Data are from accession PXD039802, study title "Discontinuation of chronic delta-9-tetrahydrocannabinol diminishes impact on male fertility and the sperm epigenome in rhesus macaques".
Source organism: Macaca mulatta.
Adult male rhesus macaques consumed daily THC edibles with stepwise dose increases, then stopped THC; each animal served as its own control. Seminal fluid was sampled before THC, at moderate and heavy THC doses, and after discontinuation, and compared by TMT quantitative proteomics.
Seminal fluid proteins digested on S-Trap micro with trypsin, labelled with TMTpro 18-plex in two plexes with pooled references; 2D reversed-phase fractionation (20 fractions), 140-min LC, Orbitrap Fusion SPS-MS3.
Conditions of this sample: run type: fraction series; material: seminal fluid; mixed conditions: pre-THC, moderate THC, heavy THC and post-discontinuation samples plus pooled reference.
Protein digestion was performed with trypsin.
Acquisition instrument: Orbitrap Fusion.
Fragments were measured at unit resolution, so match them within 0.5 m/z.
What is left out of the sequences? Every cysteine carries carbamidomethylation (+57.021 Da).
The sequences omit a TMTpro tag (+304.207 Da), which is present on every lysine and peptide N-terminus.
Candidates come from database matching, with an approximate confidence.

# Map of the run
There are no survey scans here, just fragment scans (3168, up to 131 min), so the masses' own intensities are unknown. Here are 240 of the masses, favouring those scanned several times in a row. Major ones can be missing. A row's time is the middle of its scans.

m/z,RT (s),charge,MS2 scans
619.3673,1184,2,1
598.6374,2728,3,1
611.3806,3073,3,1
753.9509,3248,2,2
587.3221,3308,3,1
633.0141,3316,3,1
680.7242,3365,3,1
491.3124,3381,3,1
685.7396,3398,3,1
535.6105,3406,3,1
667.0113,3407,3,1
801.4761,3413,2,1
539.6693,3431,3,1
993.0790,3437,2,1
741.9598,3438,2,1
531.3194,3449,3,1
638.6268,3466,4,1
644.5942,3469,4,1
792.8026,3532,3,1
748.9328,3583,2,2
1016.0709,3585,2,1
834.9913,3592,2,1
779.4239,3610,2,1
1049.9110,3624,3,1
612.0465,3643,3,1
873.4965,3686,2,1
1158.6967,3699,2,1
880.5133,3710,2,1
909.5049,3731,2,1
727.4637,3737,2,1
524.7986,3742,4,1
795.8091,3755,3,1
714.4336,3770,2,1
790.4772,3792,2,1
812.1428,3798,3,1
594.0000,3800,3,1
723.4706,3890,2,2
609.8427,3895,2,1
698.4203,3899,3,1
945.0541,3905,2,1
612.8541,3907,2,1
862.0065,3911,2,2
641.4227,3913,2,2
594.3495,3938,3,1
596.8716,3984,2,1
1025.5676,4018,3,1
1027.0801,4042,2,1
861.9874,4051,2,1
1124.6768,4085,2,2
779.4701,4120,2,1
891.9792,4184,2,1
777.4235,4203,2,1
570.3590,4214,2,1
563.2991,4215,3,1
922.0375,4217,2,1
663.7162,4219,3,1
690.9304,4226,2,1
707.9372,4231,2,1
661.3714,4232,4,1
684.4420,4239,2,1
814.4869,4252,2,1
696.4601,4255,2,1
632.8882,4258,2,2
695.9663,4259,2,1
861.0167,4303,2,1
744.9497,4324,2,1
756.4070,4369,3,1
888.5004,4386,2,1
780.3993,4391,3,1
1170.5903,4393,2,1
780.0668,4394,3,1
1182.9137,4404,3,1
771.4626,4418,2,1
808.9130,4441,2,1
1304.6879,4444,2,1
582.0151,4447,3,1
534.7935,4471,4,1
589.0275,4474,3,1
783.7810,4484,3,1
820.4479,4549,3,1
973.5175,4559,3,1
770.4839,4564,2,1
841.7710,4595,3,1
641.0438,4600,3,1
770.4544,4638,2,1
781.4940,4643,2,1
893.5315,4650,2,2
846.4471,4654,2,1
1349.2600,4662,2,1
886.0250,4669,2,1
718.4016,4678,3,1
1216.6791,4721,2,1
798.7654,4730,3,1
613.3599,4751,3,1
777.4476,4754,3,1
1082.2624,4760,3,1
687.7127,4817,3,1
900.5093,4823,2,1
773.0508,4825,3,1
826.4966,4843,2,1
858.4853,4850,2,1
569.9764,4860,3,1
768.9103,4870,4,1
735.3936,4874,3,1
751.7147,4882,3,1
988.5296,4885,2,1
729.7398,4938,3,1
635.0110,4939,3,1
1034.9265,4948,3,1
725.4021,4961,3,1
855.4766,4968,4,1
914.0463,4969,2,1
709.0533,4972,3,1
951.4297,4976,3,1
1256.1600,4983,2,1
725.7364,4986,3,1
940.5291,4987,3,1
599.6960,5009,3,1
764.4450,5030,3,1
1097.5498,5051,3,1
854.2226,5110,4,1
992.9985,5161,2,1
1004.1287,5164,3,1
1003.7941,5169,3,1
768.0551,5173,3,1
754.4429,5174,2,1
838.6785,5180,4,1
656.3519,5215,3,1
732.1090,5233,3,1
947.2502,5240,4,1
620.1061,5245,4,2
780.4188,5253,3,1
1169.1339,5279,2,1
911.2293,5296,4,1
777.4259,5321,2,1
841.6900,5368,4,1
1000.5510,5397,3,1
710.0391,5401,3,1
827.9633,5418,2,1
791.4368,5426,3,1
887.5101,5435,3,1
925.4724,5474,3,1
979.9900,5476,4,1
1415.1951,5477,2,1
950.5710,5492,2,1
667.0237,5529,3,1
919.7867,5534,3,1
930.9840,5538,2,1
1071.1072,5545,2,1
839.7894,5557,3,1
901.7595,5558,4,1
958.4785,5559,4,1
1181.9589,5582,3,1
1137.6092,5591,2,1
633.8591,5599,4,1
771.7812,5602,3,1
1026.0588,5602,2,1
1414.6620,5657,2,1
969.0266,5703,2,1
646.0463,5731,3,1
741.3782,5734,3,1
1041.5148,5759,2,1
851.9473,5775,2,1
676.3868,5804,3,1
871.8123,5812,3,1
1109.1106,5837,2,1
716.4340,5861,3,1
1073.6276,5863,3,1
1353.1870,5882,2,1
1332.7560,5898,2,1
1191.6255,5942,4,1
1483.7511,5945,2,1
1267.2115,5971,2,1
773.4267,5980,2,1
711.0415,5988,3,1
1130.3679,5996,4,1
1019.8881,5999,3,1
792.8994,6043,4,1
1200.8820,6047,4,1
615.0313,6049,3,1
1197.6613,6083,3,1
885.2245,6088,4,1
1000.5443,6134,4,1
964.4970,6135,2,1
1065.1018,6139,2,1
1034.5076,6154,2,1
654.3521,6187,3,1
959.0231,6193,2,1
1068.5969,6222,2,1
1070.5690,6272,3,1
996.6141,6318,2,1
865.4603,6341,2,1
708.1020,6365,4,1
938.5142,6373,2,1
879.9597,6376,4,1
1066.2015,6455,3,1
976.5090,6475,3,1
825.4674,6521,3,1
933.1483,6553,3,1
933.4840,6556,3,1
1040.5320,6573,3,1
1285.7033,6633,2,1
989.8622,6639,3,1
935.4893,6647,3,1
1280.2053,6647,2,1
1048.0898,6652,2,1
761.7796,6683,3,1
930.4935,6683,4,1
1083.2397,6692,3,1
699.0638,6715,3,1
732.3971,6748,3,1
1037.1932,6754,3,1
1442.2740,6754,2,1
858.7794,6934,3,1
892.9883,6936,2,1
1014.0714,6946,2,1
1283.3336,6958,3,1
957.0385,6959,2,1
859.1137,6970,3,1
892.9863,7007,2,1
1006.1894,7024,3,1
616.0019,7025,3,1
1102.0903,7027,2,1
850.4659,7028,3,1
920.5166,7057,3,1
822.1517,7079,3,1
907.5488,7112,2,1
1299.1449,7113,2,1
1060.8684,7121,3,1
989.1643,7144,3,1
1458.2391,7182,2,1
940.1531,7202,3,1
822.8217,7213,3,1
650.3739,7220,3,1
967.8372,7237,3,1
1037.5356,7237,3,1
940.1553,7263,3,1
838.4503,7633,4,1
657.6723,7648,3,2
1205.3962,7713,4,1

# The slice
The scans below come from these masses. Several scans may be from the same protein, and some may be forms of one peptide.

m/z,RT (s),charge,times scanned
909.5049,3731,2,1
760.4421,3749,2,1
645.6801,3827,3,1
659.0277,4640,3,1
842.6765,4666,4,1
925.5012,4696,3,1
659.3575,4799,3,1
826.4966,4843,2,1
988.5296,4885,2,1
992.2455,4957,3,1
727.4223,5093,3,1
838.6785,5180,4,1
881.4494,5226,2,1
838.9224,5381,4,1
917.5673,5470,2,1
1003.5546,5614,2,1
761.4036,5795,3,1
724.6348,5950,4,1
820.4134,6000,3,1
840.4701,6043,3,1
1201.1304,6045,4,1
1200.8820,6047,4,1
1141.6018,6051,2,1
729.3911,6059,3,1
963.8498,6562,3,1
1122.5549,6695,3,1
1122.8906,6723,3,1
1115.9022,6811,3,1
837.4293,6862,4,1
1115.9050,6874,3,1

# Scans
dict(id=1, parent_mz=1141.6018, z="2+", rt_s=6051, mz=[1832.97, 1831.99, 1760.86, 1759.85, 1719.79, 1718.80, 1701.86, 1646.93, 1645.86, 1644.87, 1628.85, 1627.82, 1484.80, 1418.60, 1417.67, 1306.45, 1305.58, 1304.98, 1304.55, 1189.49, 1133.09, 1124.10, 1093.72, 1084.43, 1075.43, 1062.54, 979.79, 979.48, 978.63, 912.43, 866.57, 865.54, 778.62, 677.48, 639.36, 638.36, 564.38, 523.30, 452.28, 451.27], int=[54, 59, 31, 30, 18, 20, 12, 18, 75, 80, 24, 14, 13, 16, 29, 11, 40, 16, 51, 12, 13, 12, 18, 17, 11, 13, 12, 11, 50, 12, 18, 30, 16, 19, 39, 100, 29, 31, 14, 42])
Peptide call: FAN[+0.9840]CNYNDISTLLK [0.99]
From: CD59 glycoprotein (C14H11orf91, A0A5F8AJX4)
Identified fragments:
451.27,y1+ +K
564.38,y2+ +L
677.48,y3+ +L
778.62,y4+ +T
865.54,y5+ +S
978.63,y6+ +I
1093.72,y7+ +D
1484.80,y10+ +NYN
1644.87,y11+ +C
1759.85,y12+ +N[+0.9840]
452.28,b1+ +F
523.30,b2+ +A
638.36,b3+ +N[+0.9840]
912.43,b5+ +CN
1075.43,b6+ +Y
1189.49,b7+ +N
1304.55,b8+ +D
1417.67,b9+ +I
1718.80,b12+ +STL
1831.99,b13+ +L
1627.82,y11-NH3+
1701.86,b12-NH3+
639.36,b3+ isotope
866.57,y5+ isotope
979.48,y6+ isotope
1418.60,b9+ isotope
1645.86,y11+ isotope
1719.79,b12+ isotope
1760.86,y12+ isotope
1832.97,b13+ isotope

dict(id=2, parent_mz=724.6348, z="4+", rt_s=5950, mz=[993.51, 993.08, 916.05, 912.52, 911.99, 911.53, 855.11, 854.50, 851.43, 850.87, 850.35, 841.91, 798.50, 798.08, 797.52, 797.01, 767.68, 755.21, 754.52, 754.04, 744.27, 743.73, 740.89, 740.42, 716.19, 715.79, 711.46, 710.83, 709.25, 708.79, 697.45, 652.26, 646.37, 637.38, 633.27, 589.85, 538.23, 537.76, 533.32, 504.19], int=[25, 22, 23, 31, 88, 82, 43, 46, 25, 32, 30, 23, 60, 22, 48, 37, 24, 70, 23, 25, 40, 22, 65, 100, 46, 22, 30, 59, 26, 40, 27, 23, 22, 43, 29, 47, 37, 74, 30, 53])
Peptide call: FANCNYNDISTLLKESELR [0.99]
From: CD59 glycoprotein (C14H11orf91, A0A5F8AJX4)
Identified fragments:
504.19,y4+
633.27,y5+ +E
533.32,y6++ +K
646.37,y8++ +LL
740.42,y10++ +ST
797.01,y11++ +I
854.50,y12++ +D
911.99,y13++ +N
993.51,y14++ +Y
754.04,y16+++ +CN
637.38,b3+ +FAN
708.79,b9++
916.05,b13++

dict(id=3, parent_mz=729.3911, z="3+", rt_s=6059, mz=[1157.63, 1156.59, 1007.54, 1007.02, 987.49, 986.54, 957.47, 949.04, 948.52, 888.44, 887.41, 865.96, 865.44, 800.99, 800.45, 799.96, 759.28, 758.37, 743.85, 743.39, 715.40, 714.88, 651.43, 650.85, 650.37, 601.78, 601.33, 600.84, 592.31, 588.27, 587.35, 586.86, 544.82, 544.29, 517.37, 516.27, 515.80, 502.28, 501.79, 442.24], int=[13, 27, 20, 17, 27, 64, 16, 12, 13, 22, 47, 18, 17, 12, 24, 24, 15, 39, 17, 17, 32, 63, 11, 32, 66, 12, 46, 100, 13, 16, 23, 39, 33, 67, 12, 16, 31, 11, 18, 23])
Peptide call: not identified

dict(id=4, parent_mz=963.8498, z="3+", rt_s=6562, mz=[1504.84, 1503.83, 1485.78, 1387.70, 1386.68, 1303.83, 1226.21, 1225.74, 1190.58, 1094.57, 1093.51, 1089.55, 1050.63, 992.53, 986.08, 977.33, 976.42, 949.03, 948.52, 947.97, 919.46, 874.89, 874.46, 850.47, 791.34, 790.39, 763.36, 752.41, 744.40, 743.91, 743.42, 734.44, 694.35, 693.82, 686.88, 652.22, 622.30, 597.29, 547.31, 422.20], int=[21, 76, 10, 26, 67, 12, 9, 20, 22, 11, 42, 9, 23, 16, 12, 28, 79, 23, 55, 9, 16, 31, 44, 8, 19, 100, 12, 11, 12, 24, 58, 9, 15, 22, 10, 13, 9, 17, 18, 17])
Peptide call: DIVMTQTPLSLPVTLGEPASISCR [0.99]
From: a variant or close relative of Ig-like domain-containing protein (A0A5F8ABM3)
Identified fragments:
422.20,y3+ +SCR
622.30,y5+ +SI
790.39,y7+ +PA
919.46,y8+ +E
976.42,y9+ +G
1089.55,y10+ +L
1386.68,y13+ +PVT
693.82,y13++
763.36,b4+
992.53,b6+ +TQ
1093.51,b7+ +T
547.31,b7++
1303.83,b9+ +PL
1503.83,b11+ +SL
752.41,b11++
986.08,b16++
1050.63,b17++ +E
1485.78,b11-H2O+
948.52,b15-H2O++
1225.74,b21-H2O++
850.47,y16++ or b13++
1190.58,y11+ or b8+
791.34,y7+ isotope
977.33,y9+ isotope
1094.57,b7+ isotope
1387.70,y13+ isotope
1504.84,b11+ isotope

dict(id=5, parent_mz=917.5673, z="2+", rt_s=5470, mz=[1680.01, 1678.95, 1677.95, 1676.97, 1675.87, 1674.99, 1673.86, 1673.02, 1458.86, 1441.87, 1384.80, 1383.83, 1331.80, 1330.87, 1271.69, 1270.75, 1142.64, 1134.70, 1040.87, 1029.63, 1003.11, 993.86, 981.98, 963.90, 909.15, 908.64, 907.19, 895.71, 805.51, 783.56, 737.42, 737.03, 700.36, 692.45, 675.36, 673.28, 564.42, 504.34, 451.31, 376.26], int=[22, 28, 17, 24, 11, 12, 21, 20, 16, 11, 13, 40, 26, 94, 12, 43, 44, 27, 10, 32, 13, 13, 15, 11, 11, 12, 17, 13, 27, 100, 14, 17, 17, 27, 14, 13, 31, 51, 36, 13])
Peptide call: AQPVSEILQLK [0.99]
From: Ectonucleotide pyrophosphatase/phosphodiesterase family member 3 (ENPP3, F6TH66)
Identified fragments:
451.31,y1+ +K
564.42,y2+ +L
692.45,y3+ +Q
805.51,y4+ +L
1134.70,y7+ +SEI
1330.87,y9+ +PV
1458.86,y10+ +Q
376.26,b1+ +A
504.34,b2+ +Q
700.36,b4+ +PV
1029.63,b7+ +SEI
1142.64,b8+ +L
1270.75,b9+ +Q
1383.83,b10+ +L
675.36,y3-NH3+
1441.87,y10-NH3+
908.64,parent-H2O++
1271.69,b9+ isotope
1331.80,y9+ isotope
1384.80,b10+ isotope

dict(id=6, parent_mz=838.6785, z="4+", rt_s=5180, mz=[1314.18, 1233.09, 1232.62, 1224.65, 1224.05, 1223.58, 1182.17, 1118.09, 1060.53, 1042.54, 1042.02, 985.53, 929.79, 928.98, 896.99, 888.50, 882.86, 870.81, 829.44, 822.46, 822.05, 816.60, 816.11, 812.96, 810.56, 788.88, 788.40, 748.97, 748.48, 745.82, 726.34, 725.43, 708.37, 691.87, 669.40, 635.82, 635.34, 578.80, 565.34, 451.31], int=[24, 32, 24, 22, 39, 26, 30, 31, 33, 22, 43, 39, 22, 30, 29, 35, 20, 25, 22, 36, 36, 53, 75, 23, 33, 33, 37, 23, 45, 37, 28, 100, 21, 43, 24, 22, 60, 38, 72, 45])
Peptide call: NLHNCVNIILLADHGMDQTYCNK [0.99]
From: Ectonucleotide pyrophosphatase/phosphodiesterase family member 3 (ENPP3, F6TH66)
Identified fragments:
451.31,y1+ +K
565.34,y2+ +N
725.43,y3+ +C
888.50,y4+ +Y
1232.62,y7+ +DQT
928.98,y13++
985.53,y14++ +L
1042.02,y15++ +I
669.40,b3+ +NLH
1042.54,b6+ +NCV
578.80,b7++ +N
635.34,b8++ +I
691.87,b9++ +I
748.48,b10++ +L
1060.53,b16++
1118.09,b17++ +D
745.82,b17+++
1182.17,b18++ +Q
788.40,b18+++
1233.09,b19++ +T
822.46,b19+++
1314.18,b20++ +Y
708.37,y3-NH3+
1223.58,b19-H2O++
726.34,y3+ isotope

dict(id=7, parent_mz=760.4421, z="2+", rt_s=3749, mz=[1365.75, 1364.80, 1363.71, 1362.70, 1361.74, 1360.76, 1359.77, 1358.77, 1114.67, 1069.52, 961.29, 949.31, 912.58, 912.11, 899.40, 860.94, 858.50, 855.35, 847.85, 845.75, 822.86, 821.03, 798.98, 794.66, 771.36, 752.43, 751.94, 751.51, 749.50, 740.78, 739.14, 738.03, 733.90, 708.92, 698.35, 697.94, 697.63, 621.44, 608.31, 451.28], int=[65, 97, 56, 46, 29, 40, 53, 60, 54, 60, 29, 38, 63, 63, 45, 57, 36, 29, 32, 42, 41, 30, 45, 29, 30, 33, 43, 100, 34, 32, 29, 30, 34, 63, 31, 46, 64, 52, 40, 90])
Peptide call: TAMYQGLK [0.99]
From: Ectonucleotide pyrophosphatase/phosphodiesterase family member 3 (ENPP3, F6TH66)
Identified fragments:
451.28,y1+ +K
621.44,y3+ +GL
749.50,y4+ +Q
912.58,y5+ +Y
1114.67,y7+ +AM
608.31,b3+ +TAM
771.36,b4+ +Y
899.40,b5+ +Q
1069.52,b7+ +GL
751.51,parent-H2O++

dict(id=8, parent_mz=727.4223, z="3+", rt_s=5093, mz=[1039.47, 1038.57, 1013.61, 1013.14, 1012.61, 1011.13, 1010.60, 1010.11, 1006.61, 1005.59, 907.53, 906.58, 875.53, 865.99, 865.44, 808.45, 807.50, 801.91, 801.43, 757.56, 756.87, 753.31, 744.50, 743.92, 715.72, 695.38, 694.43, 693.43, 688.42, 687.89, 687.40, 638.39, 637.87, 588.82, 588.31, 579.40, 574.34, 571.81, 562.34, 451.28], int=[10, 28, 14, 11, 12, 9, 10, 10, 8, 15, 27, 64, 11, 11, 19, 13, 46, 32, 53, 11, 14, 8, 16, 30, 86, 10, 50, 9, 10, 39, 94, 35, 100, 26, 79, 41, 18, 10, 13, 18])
Peptide call: SLLEQYHVVLDQK [0.99]
From: Beta-glucuronidase (GUSB, H9YYQ3)
Identified fragments:
451.28,y1+ +K
579.40,y2+ +Q
694.43,y3+ +D
807.50,y4+ +L
906.58,y5+ +V
1005.59,y6+ +V
571.81,y7++ +H
875.53,b5+
1038.57,b6+ +Y
588.31,b7++ +H
637.87,b8++ +V
687.40,b9++ +V
743.92,b10++ +L
801.43,b11++ +D
865.44,b12++ +Q
562.34,y2-NH3+
695.38,y3+ isotope
808.45,y4+ isotope
907.53,y5+ isotope
1006.61,y6+ isotope
1039.47,b6+ isotope

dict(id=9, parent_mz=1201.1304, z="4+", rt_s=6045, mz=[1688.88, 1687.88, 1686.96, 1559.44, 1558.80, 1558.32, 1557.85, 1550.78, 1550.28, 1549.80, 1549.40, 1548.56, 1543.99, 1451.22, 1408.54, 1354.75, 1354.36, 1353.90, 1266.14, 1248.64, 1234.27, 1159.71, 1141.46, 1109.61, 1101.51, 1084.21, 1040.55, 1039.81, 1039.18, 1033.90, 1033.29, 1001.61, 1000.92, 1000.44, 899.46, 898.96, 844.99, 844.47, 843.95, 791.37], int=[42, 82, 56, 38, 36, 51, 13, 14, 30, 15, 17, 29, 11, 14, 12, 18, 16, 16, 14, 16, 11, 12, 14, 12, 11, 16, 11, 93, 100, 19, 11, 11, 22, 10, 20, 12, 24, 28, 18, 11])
Peptide call: TYQKPIIQSEYGAETIVGFHQDPPLMFTEEYQK selected as M+1 [0.65]; TYQ[+0.9840]KPIIQSEYGAETIVGFHQDPPLMFTEEYQK [0.10]; TYQKPIIQ[+0.9840]SEYGAETIVGFHQDPPLMFTEEYQK [0.10]
From: Beta-glucuronidase (GUSB, H9YYQ3)
Identified fragments under the best match:
1000.44,y5+
1101.51,y6+ +T
1248.64,y7+ +F
1686.96,y11+
843.95,y11++
1159.71,b15++
1266.14,b17++ +IV
1557.85,b22++
1039.18,b22+++
1141.46,b25+++ +PPL
1353.90,b30+++
899.46,b10++ or y20-H2O+++

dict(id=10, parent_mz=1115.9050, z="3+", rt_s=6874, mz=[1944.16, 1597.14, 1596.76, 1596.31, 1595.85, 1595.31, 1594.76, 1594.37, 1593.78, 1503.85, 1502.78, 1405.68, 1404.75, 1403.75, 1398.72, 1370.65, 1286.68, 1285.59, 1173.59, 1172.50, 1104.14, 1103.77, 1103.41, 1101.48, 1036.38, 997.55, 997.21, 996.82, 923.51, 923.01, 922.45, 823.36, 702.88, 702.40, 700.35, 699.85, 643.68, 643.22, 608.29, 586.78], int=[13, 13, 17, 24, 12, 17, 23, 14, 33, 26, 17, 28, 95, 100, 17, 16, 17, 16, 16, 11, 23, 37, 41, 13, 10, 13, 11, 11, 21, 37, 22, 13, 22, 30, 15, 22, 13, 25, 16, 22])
Peptide call: TSDSQYDALIMSNLVPMYEEFRK [0.90]
From: Ectonucleotide pyrophosphatase/phosphodiesterase family member 3 (ENPP3, F6TH66)
Identified fragments:
1403.75,y8+
702.40,y8++
1502.78,y9+ +V
608.29,b3+ +TSD
823.36,b5+ +SQ
1101.48,b7+ +YD
1172.50,b8+ +A
586.78,b8++
1285.59,b9+ +L
1398.72,b10+ +I
699.85,b10++
922.45,b14++
1404.75,y8+ isotope

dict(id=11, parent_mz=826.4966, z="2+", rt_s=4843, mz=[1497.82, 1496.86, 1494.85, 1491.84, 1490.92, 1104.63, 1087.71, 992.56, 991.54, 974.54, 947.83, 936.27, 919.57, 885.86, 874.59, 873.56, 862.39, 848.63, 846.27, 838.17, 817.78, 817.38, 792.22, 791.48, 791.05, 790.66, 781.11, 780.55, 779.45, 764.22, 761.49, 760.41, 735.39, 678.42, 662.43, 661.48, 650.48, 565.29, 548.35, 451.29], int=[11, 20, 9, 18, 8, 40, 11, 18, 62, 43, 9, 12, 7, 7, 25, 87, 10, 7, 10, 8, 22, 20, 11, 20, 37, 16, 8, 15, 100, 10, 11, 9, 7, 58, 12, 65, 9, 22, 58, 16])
Peptide call: PYLTPDLPK [0.99]
From: Ectonucleotide pyrophosphatase/phosphodiesterase family member 3 (ENPP3, F6TH66)
Identified fragments:
451.29,y1+ +K
548.35,y2+ +P
661.48,y3+ +L
873.56,y5+ +PD
974.54,y6+ +T
1087.71,y7+ +L
565.29,b2+ +PY
678.42,b3+ +L
779.45,b4+ +T
991.54,b6+ +PD
1104.63,b7+ +L
761.49,b4-H2O+
650.48,a3+
848.63,a5+
817.78,parent-H2O++
662.43,y3+ isotope
780.55,b4+ isotope
874.59,y5+ isotope
992.56,b6+ isotope

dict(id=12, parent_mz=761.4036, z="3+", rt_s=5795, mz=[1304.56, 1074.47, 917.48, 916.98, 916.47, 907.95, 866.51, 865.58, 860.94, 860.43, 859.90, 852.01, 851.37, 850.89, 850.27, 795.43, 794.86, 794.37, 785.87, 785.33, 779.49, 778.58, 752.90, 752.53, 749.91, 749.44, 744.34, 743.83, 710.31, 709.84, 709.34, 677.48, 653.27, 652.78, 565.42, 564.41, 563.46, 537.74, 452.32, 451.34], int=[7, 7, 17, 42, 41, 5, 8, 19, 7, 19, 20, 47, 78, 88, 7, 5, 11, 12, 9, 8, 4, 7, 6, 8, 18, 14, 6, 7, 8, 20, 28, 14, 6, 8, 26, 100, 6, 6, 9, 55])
Same neutral mass as scan 1, at another charge, but 4 min earlier. A modification may sit on another residue here, which would move the fragments between the two sites. The peaks in common include that scan's b8+, y1+, y2+, y3+, y4+ and y5+.
Peptide call: FANCNYN[+0.9840]DISTLLK [0.90]
From: CD59 glycoprotein (C14H11orf91, A0A5F8AJX4)
Identified fragments:
451.34,y1+ +K
564.41,y2+ +L
677.48,y3+ +L
778.58,y4+ +T
865.58,y5+ +S
1074.47,b6+
537.74,b6++
1304.56,b8+ +N[+0.9840]D
652.78,b8++
709.34,b9++ +I
752.90,b10++ +S
859.90,b12++ +TL
794.37,b11-H2O++
850.89,b12-H2O++
565.42,y2+ isotope
779.49,y4+ isotope
866.51,y5+ isotope

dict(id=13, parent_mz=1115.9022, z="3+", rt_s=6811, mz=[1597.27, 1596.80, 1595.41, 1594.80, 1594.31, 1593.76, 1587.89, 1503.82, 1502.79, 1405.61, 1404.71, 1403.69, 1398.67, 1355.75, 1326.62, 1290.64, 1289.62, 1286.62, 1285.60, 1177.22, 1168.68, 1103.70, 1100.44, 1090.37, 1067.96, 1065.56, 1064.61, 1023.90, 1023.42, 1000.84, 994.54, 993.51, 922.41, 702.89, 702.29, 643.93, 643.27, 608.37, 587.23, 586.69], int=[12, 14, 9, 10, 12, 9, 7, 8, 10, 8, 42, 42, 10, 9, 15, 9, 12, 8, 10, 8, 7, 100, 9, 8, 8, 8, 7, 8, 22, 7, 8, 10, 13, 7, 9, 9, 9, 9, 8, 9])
The same precursor as scan 10. Recurring here: that scan's b3+, b9+, b10+, b14++, y8+, y8++ and y9+.
Peptide call: TSDSQYDALIMSNLVPMYEEFRK [0.90]
From: Ectonucleotide pyrophosphatase/phosphodiesterase family member 3 (ENPP3, F6TH66)
Identified fragments:
1403.69,y8+
702.29,y8++
1502.79,y9+ +V
1326.62,y19++
608.37,b3+ +TSD
1285.60,b9+
643.27,b9++
1398.67,b10+ +I
922.41,b14++
1289.62,y7-NH3+
1286.62,b9+ isotope
1290.64,y7-NH3+ isotope
1404.71,y8+ isotope
1503.82,y9+ isotope

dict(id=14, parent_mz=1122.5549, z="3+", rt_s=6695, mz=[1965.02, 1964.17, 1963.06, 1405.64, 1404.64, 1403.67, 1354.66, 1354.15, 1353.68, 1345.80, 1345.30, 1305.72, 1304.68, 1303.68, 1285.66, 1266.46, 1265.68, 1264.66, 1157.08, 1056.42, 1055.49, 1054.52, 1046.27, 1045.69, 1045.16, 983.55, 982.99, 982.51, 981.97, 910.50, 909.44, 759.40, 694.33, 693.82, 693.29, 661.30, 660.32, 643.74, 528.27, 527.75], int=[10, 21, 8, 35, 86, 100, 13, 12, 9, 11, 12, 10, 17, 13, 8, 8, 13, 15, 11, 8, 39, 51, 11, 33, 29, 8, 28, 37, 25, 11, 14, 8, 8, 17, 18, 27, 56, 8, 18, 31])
Peptide call: MPM[+15.9949]WSSYTVPQLGDTSPLPPTVPDCLR [0.30]; M[+15.9949]PMWSSYTVPQLGDTSPLPPTVPDCLR [0.30]
The peaks do not settle the modification site.
From: Ectonucleotide pyrophosphatase/phosphodiesterase family member 3 (ENPP3, F6TH66), if the peptide is right
Identified fragments under the best match:
660.32,y5+
759.40,y6+ +V
1054.52,y9+ +PPT
527.75,y9++
1264.66,y11+ +PL
1963.06,y18+
981.97,y18++
1403.67,b9+
1354.15,b22++
661.30,y5+ isotope
1055.49,y9+ isotope
1265.68,y11+ isotope
1404.64,b9+ isotope

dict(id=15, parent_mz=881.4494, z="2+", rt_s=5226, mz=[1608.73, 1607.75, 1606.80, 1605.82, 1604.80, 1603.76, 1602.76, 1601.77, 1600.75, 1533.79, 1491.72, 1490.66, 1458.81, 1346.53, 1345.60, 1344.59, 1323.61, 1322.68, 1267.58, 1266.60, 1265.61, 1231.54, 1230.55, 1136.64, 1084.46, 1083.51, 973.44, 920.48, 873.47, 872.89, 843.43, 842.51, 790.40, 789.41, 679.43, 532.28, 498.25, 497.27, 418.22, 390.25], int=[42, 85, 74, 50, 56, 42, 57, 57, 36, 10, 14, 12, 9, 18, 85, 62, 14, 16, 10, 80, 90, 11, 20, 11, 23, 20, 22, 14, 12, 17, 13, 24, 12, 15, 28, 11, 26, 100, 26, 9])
Peptide call: INFYMYEGPAPR [0.99]
From: Ectonucleotide pyrophosphatase/phosphodiesterase family member 3 (ENPP3, F6TH66)
Identified fragments:
497.27,y5+
789.41,y7+ +YE
920.48,y8+ +M
1083.51,y9+ +Y
1230.55,y10+ +F
1344.59,y11+ +N
418.22,b1+ +I
532.28,b2+ +N
679.43,b3+ +F
842.51,b4+ +Y
973.44,b5+ +M
1136.64,b6+ +Y
1265.61,b7+ +E
1322.68,b8+ +G
1490.66,b10+ +PA
390.25,a1+
498.25,y5+ isotope
843.43,b4+ isotope
1231.54,y10+ isotope
1266.60,b7+ isotope
1323.61,b8+ isotope

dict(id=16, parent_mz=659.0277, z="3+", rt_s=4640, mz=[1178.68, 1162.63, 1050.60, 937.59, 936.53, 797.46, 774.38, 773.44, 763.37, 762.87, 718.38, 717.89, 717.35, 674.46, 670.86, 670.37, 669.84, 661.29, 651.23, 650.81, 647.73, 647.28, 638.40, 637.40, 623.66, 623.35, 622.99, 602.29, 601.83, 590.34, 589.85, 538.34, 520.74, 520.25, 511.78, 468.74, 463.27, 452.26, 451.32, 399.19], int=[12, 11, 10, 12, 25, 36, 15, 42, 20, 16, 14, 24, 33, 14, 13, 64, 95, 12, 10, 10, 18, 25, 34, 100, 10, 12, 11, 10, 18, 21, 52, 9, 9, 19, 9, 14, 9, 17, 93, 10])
Peptide call: AGLQVYNQCWK [0.99]
From: CD59 glycoprotein (C14H11orf91, A0A5F8AJX4)
Identified fragments:
451.32,y1+ +K
637.40,y2+ +W
797.46,y3+ +C
399.19,y3++
463.27,y4++ +Q
520.25,y5++ +N
601.83,y6++ +Y
651.23,y7++ +V
674.46,b4+
773.44,b5+ +V
936.53,b6+ +Y
468.74,b6++
1050.60,b7+ +N
1178.68,b8+ +Q
589.85,b8++
669.84,b9++ +C
762.87,b10++ +W
452.26,y1+ isotope
638.40,y2+ isotope
774.38,b5+ isotope
937.59,b6+ isotope

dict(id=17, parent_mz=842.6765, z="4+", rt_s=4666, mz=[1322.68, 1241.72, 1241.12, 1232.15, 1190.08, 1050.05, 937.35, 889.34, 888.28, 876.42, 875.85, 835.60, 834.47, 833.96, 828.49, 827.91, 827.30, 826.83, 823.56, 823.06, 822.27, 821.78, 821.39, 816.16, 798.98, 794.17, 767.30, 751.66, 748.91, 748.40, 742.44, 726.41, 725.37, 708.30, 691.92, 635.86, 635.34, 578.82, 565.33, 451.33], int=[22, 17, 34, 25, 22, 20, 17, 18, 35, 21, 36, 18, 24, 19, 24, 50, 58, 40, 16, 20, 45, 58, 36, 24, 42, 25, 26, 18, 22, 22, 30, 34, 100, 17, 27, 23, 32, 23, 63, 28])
Compared with scan 6, the neutral mass is about 15.99 Da heavier. The peaks in common include that scan's b7++, b8++, b9++, b10++, y1+, y2+, y3+ and y4+. Moved by the same mass, divided by the ion's charge: scan 6's b18++ to 1190.08, y13++ to 937.35, y15++ to 1050.05.
Peptide call: NLHNCVNIILLADHGM[+15.9949]DQTYCNK [0.90]
From: Ectonucleotide pyrophosphatase/phosphodiesterase family member 3 (ENPP3, F6TH66)
Identified fragments:
451.33,y1+ +K
565.33,y2+ +N
725.37,y3+ +C
888.28,y4+ +Y
937.35,y13++
1050.05,y15++ +IL
578.82,b7++
635.34,b8++ +I
691.92,b9++ +I
748.40,b10++ +L
1190.08,b18++
708.30,y3-NH3+
726.41,y3+ isotope
889.34,y4+ isotope

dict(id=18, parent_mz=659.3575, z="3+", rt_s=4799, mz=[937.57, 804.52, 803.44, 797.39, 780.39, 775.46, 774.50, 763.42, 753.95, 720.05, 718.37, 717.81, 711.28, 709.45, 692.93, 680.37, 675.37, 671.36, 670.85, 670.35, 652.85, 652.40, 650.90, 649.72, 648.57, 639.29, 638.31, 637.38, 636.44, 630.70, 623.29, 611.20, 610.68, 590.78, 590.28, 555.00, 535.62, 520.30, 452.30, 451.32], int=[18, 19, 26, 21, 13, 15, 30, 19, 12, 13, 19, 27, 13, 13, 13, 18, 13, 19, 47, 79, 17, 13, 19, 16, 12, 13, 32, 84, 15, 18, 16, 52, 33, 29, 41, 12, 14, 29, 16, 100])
Compared with scan 16, the neutral mass is about 0.99 Da heavier. Shared peaks include scan 16's b8++, y1+, y2+, y3+ and y5++.
Peptide call: AGLQ[+0.9840]VYNQCWK [0.95]
From: CD59 glycoprotein (C14H11orf91, A0A5F8AJX4)
Identified fragments:
451.32,y1+ +K
637.38,y2+ +W
797.39,y3+ +C
520.30,y5++ +NQ
675.37,b4+
774.50,b5+ +V
937.57,b6+ +Y
590.28,b8++ +NQ
670.35,b9++ +C
763.42,b10++ +W
780.39,y3-NH3+
452.30,y1+ isotope
638.31,y2+ isotope
775.46,b5+ isotope

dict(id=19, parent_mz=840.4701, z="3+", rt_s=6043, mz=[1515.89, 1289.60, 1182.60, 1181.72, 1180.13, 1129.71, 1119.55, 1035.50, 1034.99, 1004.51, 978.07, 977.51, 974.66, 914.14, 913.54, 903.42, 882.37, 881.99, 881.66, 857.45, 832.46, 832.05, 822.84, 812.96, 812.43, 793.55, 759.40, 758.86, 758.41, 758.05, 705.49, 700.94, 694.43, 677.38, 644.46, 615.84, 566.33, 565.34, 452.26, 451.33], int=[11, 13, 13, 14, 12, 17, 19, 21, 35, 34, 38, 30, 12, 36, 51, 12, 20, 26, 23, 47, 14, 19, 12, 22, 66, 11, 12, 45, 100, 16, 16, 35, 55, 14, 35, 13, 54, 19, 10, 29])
Peptide call: VRDVELLTGLDFYQDK [0.99]
From: Ectonucleotide pyrophosphatase/phosphodiesterase family member 3 (ENPP3, F6TH66)
Identified fragments:
451.33,y1+ +K
566.33,y2+ +D
694.43,y3+ +Q
857.45,y4+ +Y
1004.51,y5+ +F
1119.55,y6+ +D
1289.60,y8+ +GL
903.42,b5+
1129.71,b7+ +LL
565.34,b7++
615.84,b8++ +T
644.46,b9++ +G
700.94,b10++ +L
1515.89,b11+ +D
758.41,b11++
832.05,b12++ +F
913.54,b13++ +Y
977.51,b14++ +Q
1034.99,b15++ +D
677.38,y3-NH3+

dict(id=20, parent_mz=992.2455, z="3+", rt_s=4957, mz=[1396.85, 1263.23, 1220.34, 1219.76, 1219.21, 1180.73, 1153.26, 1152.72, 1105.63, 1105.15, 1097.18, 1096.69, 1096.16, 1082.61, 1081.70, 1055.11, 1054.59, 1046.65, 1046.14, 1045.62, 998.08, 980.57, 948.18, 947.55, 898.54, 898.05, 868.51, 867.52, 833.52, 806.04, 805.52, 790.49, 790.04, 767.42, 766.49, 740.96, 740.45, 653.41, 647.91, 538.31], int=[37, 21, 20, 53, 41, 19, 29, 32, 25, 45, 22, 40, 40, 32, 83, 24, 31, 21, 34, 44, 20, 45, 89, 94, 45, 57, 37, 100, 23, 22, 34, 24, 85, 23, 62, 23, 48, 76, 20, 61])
Peptide call: no reliable match

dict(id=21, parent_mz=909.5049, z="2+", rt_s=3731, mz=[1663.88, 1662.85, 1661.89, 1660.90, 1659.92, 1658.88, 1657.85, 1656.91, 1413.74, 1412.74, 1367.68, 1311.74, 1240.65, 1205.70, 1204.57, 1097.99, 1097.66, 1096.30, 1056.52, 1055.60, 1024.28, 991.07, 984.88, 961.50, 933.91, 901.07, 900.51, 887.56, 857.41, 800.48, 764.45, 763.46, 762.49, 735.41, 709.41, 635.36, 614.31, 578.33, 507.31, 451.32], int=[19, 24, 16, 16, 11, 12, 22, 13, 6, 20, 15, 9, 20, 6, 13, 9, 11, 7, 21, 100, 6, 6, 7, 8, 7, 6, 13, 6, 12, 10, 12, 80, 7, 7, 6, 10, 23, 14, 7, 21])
Peptide call: TTAGQPTGWYK [0.99]
From: N-sulfoglucosamine sulfohydrolase (SGSH, F7HHZ9)
Identified fragments:
451.32,y1+ +K
614.31,y2+ +Y
800.48,y3+ +W
857.41,y4+ +G
1055.60,y6+ +PT
1240.65,y8+ +GQ
1311.74,y9+ +A
1412.74,y10+ +T
507.31,b2+ +TT
578.33,b3+ +A
635.36,b4+ +G
763.46,b5+ +Q
961.50,b7+ +PT
1204.57,b9+ +GW
1367.68,b10+ +Y
735.41,a5+
900.51,parent-H2O++
764.45,b5+ isotope
1056.52,y6+ isotope
1205.70,b9+ isotope
1413.74,y10+ isotope

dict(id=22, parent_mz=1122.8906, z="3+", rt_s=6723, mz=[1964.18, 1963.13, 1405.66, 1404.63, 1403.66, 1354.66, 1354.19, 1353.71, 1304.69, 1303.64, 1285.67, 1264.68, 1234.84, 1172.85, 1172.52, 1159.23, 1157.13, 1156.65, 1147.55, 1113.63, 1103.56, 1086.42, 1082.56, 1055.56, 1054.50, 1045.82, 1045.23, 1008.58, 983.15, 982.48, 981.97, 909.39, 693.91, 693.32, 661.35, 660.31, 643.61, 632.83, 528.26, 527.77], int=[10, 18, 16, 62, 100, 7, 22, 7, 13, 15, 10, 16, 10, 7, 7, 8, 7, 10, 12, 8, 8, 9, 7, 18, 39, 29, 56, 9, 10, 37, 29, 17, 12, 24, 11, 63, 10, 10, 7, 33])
Peptide call: MPM[+15.9949]WSSYTVPQLGDTSPLPPTVPDCLR selected as M+1 [0.30]; M[+15.9949]PMWSSYTVPQLGDTSPLPPTVPDCLR selected as M+1 [0.25]
The peaks do not settle the modification site.
From: Ectonucleotide pyrophosphatase/phosphodiesterase family member 3 (ENPP3, F6TH66), if the peptide is right
Identified fragments under the best match:
660.31,y5+
1054.50,y9+
527.77,y9++
1264.68,y11+ +PL
632.83,y11++
1963.13,y18+
982.48,y18++
1082.56,y20++ +TV
1403.66,b9+
1156.65,b18++
1353.71,b22++
1147.55,b18-H2O++
661.35,y5+ isotope
1055.56,y9+ isotope
1404.63,b9+ isotope
1964.18,y18+ isotope

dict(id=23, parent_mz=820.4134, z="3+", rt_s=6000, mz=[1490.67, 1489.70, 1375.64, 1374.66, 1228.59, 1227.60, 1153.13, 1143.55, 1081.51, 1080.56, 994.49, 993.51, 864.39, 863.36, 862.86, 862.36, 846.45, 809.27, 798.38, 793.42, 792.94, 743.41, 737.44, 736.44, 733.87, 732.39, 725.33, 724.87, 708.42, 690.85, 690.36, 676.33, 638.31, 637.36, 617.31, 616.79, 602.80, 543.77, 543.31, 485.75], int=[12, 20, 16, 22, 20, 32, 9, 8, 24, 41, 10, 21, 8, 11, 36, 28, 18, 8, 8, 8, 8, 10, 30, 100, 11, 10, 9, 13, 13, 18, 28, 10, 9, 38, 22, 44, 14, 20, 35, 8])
Peptide call: AFNVPHDFFSFNSEEIVR [0.99]
From: Ectonucleotide pyrophosphatase/phosphodiesterase family member 3 (ENPP3, F6TH66)
Identified fragments:
732.39,y6+
846.45,y7+ +N
993.51,y8+ +F
1080.56,y9+ +S
1227.60,y10+ +F
1374.66,y11+ +F
1489.70,y12+ +D
862.86,y14++ +PH
637.36,b3+ +AFN
736.44,b4+ +V
485.75,b6++ +PH
543.77,b7++ +D
616.79,b8++ +F
690.36,b9++ +F
733.87,b10++ +S
1143.55,b17++
724.87,b10-H2O++
798.38,b11-H2O++
708.42,a4+
638.31,b3+ isotope
737.44,b4+ isotope
994.49,y8+ isotope
1081.51,y9+ isotope
1228.59,y10+ isotope
1375.64,y11+ isotope
1490.67,y12+ isotope

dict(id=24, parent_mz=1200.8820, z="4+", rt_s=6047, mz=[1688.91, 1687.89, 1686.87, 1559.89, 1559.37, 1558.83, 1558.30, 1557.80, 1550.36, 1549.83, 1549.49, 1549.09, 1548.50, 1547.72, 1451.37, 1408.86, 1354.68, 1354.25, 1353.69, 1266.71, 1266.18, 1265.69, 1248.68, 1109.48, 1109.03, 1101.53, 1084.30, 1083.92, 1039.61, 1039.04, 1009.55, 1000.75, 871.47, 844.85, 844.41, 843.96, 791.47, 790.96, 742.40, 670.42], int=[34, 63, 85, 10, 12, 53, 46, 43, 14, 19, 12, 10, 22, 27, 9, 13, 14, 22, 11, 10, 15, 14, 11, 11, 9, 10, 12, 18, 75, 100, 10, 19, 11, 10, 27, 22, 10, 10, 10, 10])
Peptide call: TYQKPIIQSEYGAETIVGFHQDPPLMFTEEYQK [0.90]
From: Beta-glucuronidase (GUSB, H9YYQ3)
Identified fragments:
742.40,y3+ +YQK
871.47,y4+ +E
1101.53,y6+ +TE
1248.68,y7+ +F
1686.87,y11+
843.96,y11++
670.42,b6++
1009.55,b12++
1109.48,b14++ +AE
1266.18,b17++ +TIV
1558.30,b22++
1039.04,b22+++
1549.09,b22-H2O++
790.96,b8++ or y17+++
1000.75,b21+++ or y5+
1687.89,y11+ isotope

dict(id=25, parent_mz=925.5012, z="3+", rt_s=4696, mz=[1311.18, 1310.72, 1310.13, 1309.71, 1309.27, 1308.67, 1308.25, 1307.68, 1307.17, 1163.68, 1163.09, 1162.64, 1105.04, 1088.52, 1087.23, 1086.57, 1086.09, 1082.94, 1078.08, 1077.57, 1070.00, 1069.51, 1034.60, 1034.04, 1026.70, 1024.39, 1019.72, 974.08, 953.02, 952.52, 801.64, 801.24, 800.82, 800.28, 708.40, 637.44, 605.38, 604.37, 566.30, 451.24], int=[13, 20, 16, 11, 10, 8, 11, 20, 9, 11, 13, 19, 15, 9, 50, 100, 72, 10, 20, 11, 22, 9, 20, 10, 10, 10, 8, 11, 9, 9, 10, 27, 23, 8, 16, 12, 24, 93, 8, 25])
Peptide call: ALDPSRPVTFVTNSNYAADK [0.90]
From: Beta-glucuronidase (GUSB, H9YYQ3)
Identified fragments:
451.24,y1+ +K
566.30,y2+ +D
637.44,y3+ +A
708.40,y4+ +A
1086.57,y17++
604.37,b3+ +ALD
952.52,b15++
1034.04,b16++ +Y
1070.00,b17++ +A
1105.04,b18++ +A
1162.64,b19++ +D
605.38,b3+ isotope

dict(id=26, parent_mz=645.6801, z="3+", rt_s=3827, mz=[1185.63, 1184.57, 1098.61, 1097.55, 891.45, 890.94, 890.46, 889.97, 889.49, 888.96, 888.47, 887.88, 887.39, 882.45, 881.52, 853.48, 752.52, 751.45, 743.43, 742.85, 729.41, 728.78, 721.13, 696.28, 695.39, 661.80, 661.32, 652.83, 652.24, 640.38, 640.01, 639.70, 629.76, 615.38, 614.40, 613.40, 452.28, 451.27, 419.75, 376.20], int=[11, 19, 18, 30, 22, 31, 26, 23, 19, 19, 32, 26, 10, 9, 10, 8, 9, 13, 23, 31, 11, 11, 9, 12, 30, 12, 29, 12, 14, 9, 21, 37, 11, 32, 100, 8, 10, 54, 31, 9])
Peptide call: NLYWTDSHYK [0.99]
From: Low-density lipoprotein receptor-related protein 2 (LRP2, A0A5F8ALS4)
Identified fragments:
451.27,y1+ +K
614.40,y2+ +Y
751.45,y3+ +H
376.20,y3++
419.75,y4++ +S
695.39,b3+ +NLY
881.52,b4+ +W
1097.55,b6+ +TD
1184.57,b7+ +S
661.32,b8++ +H
742.85,b9++ +Y
853.48,a4+
639.70,parent-H2O+++
452.28,y1+ isotope
615.38,y2+ isotope
696.28,b3+ isotope
1098.61,b6+ isotope
1185.63,b7+ isotope

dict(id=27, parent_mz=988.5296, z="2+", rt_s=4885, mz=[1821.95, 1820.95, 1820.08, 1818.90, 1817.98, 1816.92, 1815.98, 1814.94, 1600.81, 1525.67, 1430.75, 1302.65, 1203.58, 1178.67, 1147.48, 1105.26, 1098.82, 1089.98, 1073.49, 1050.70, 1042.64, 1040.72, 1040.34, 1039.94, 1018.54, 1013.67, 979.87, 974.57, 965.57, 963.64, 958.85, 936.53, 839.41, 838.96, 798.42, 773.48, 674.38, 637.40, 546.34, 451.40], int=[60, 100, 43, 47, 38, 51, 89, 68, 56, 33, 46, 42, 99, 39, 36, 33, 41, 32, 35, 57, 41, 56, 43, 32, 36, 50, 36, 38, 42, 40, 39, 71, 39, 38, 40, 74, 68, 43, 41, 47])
Against scan 16, this peptide measures about 0.98 Da heavier. Shared peaks include that scan's b4+, b5+, b6+, b7+, y1+ and y2+.
Peptide call: AGLQVYNQ[+0.9840]CWK [0.55]; AGLQVYN[+0.9840]QCWK [0.10]
The peaks do not settle the modification site.
From: CD59 glycoprotein (C14H11orf91, A0A5F8AJX4), if the peptide is right
Identified fragments under the best match:
451.40,y1+ +K
637.40,y2+ +W
1040.34,y5+ +NQ[+0.9840]C
1203.58,y6+ +Y
1302.65,y7+ +V
1430.75,y8+ +Q
1600.81,y10+ +GL
546.34,b3+ +AGL
674.38,b4+ +Q
773.48,b5+ +V
936.53,b6+ +Y
1050.70,b7+ +N
1525.67,b10+ +Q[+0.9840]CW
979.87,parent-H2O++

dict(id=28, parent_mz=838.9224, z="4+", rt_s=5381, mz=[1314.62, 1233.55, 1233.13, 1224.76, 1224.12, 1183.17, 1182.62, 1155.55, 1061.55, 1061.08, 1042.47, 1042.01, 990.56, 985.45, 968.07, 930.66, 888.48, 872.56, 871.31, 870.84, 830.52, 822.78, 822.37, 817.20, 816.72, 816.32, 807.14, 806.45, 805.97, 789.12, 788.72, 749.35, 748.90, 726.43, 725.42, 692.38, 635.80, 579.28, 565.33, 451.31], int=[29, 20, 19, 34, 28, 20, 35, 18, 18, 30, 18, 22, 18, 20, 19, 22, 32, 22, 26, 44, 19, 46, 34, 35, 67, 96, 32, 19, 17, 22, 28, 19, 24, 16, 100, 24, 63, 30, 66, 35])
Relative to scan 6, this peptide measures about 0.98 Da heavier. Recurring here: scan 6's b19+++, b20++, y1+, y2+, y3+, y4+, y14++ and y15++.
Peptide call: N[+0.9840]LHNCVNIILLADHGMDQTYCNK [0.55]; NLHN[+0.9840]CVNIILLADHGMDQTYCNK [0.25]; NLHNCVN[+0.9840]IILLADHGMDQTYCNK [0.15]
The peaks do not settle the modification site.
From: Ectonucleotide pyrophosphatase/phosphodiesterase family member 3 (ENPP3, F6TH66)
Identified fragments under the best match:
451.31,y1+ +K
565.33,y2+ +N
725.42,y3+ +C
888.48,y4+ +Y
872.56,y12++
985.45,y14++ +LL
1042.01,y15++ +I
1155.55,y17++ +NI
579.28,b7++
635.80,b8++ +I
692.38,b9++ +I
748.90,b10++ +L
1061.08,b16++
1182.62,b18++ +DQ
789.12,b18+++
1233.55,b19++ +T
822.78,b19+++
1314.62,b20++ +Y
1224.12,b19-H2O++
726.43,y3+ isotope

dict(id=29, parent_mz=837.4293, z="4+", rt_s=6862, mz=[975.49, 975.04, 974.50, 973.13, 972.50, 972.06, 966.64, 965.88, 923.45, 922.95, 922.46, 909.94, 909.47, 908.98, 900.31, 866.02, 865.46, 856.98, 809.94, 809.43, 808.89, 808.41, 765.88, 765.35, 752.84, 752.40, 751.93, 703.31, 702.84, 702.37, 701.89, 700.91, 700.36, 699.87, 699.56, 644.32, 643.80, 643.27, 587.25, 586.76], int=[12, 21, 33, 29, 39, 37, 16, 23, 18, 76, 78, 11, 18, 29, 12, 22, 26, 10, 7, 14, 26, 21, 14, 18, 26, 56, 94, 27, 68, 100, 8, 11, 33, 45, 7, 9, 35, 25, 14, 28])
Peptide call: TSDSQYDALIMSNLVPMYEEFRK selected as M+1 [0.90]
From: Ectonucleotide pyrophosphatase/phosphodiesterase family member 3 (ENPP3, F6TH66)
Identified fragments:
751.93,y9++
908.98,y12++ +SNL
974.50,y13++ +M
765.35,b11++
922.46,b14++ +SNL
972.06,b15++ +V
865.46,y11++ or y4-H2O+

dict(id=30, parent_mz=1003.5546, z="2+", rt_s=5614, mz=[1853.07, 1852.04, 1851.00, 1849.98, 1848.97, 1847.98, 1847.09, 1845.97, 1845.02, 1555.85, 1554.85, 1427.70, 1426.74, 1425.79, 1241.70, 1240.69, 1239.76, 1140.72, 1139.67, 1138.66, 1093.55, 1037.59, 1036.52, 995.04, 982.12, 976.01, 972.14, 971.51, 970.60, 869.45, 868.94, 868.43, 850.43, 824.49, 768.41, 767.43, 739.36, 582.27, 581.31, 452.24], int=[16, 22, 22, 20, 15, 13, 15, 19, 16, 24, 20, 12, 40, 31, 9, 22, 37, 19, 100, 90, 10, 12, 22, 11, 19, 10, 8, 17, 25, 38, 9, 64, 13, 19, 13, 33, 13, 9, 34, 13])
Peptide call: FEWTPAPTVQGVITR [0.90]
From: Lymphocyte antigen 6 family member L (LY6L, A0A5F8A8V3)
Identified fragments:
970.60,y9+
1138.66,y11+ +PA
1239.76,y12+ +T
1425.79,y13+ +W
1554.85,y14+ +E
452.24,b1+ +F
581.31,b2+ +E
767.43,b3+ +W
868.43,b4+ +T
1036.52,b6+ +PA
850.43,b4-H2O+
739.36,a3+
582.27,b2+ isotope
768.41,b3+ isotope
971.51,y9+ isotope
1037.59,b6+ isotope
1240.69,y12+ isotope

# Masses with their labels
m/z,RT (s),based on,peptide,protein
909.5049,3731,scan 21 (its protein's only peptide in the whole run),TTAGQPTGWYK,SGSH (rests on one peptide)
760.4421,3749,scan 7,TAMYQGLK,ENPP3
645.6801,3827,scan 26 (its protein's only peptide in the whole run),NLYWTDSHYK,LRP2 (rests on one peptide)
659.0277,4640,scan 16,AGLQVYNQCWK,C14H11orf91
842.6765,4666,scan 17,NLHNCVNIILLADHGM[+15.9949]DQTYCNK,ENPP3
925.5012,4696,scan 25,ALDPSRPVTFVTNSNYAADK,GUSB
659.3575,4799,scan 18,AGLQ[+0.9840]VYNQCWK,C14H11orf91
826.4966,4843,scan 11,PYLTPDLPK,ENPP3
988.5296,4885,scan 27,AGLQVYNQ[+0.9840]CWK (uncertain),"C14H11orf91, if the peptide is right"
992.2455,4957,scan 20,unlabelled,-
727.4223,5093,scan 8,SLLEQYHVVLDQK,GUSB
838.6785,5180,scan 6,NLHNCVNIILLADHGMDQTYCNK,ENPP3
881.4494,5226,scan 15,INFYMYEGPAPR,ENPP3
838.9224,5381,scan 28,N[+0.9840]LHNCVNIILLADHGMDQTYCNK (site uncertain),ENPP3
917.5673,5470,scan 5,AQPVSEILQLK,ENPP3
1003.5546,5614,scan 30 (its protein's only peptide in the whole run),FEWTPAPTVQGVITR,LY6L (rests on one peptide)
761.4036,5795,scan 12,FANCNYN[+0.9840]DISTLLK,C14H11orf91
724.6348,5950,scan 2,FANCNYNDISTLLKESELR,C14H11orf91
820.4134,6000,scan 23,AFNVPHDFFSFNSEEIVR,ENPP3
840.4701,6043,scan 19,VRDVELLTGLDFYQDK,ENPP3
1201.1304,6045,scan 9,TYQKPIIQSEYGAETIVGFHQDPPLMFTEEYQK selected as M+1 (modification uncertain),GUSB
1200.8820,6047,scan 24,TYQKPIIQSEYGAETIVGFHQDPPLMFTEEYQK,GUSB
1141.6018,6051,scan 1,FAN[+0.9840]CNYNDISTLLK,C14H11orf91
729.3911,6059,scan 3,unlabelled,-
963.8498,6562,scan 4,DIVMTQTPLSLPVTLGEPASISCR,a variant or close relative of Ig-like domain-containing protein (A0A5F8ABM3)
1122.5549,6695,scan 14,MPM[+15.9949]WSSYTVPQLGDTSPLPPTVPDCLR (only a guess),"ENPP3, if the peptide is right"
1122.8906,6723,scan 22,MPM[+15.9949]WSSYTVPQLGDTSPLPPTVPDCLR selected as M+1 (only a guess),"ENPP3, if the peptide is right"
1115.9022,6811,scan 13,TSDSQYDALIMSNLVPMYEEFRK,ENPP3
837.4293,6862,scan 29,TSDSQYDALIMSNLVPMYEEFRK selected as M+1,ENPP3
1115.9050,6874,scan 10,TSDSQYDALIMSNLVPMYEEFRK,ENPP3

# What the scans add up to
- Scans 1, 2, 12, 16 and 18: 3 peptides of CD59 glycoprotein (C14H11orf91, A0A5F8AJX4). These scans cover residues 122-151 of its 194 residues. Scan 27 may belong here too.
- Scans 5, 6, 7, 10, 11, 13, 15, 17, 19, 23, 28 and 29: 8 peptides of Ectonucleotide pyrophosphatase/phosphodiesterase family member 3 (ENPP3, F6TH66). These scans cover residues 258-265, 360-382, 393-404, 407-424, 437-445, 700-722 and 838-864 of its 874 residues. Scans 14 and 22 may belong here too.
- Scans 8, 9, 24 and 25: 3 peptides of Beta-glucuronidase (GUSB, H9YYQ3). These scans cover residues 472-491 and 531-576 of its 651 residues.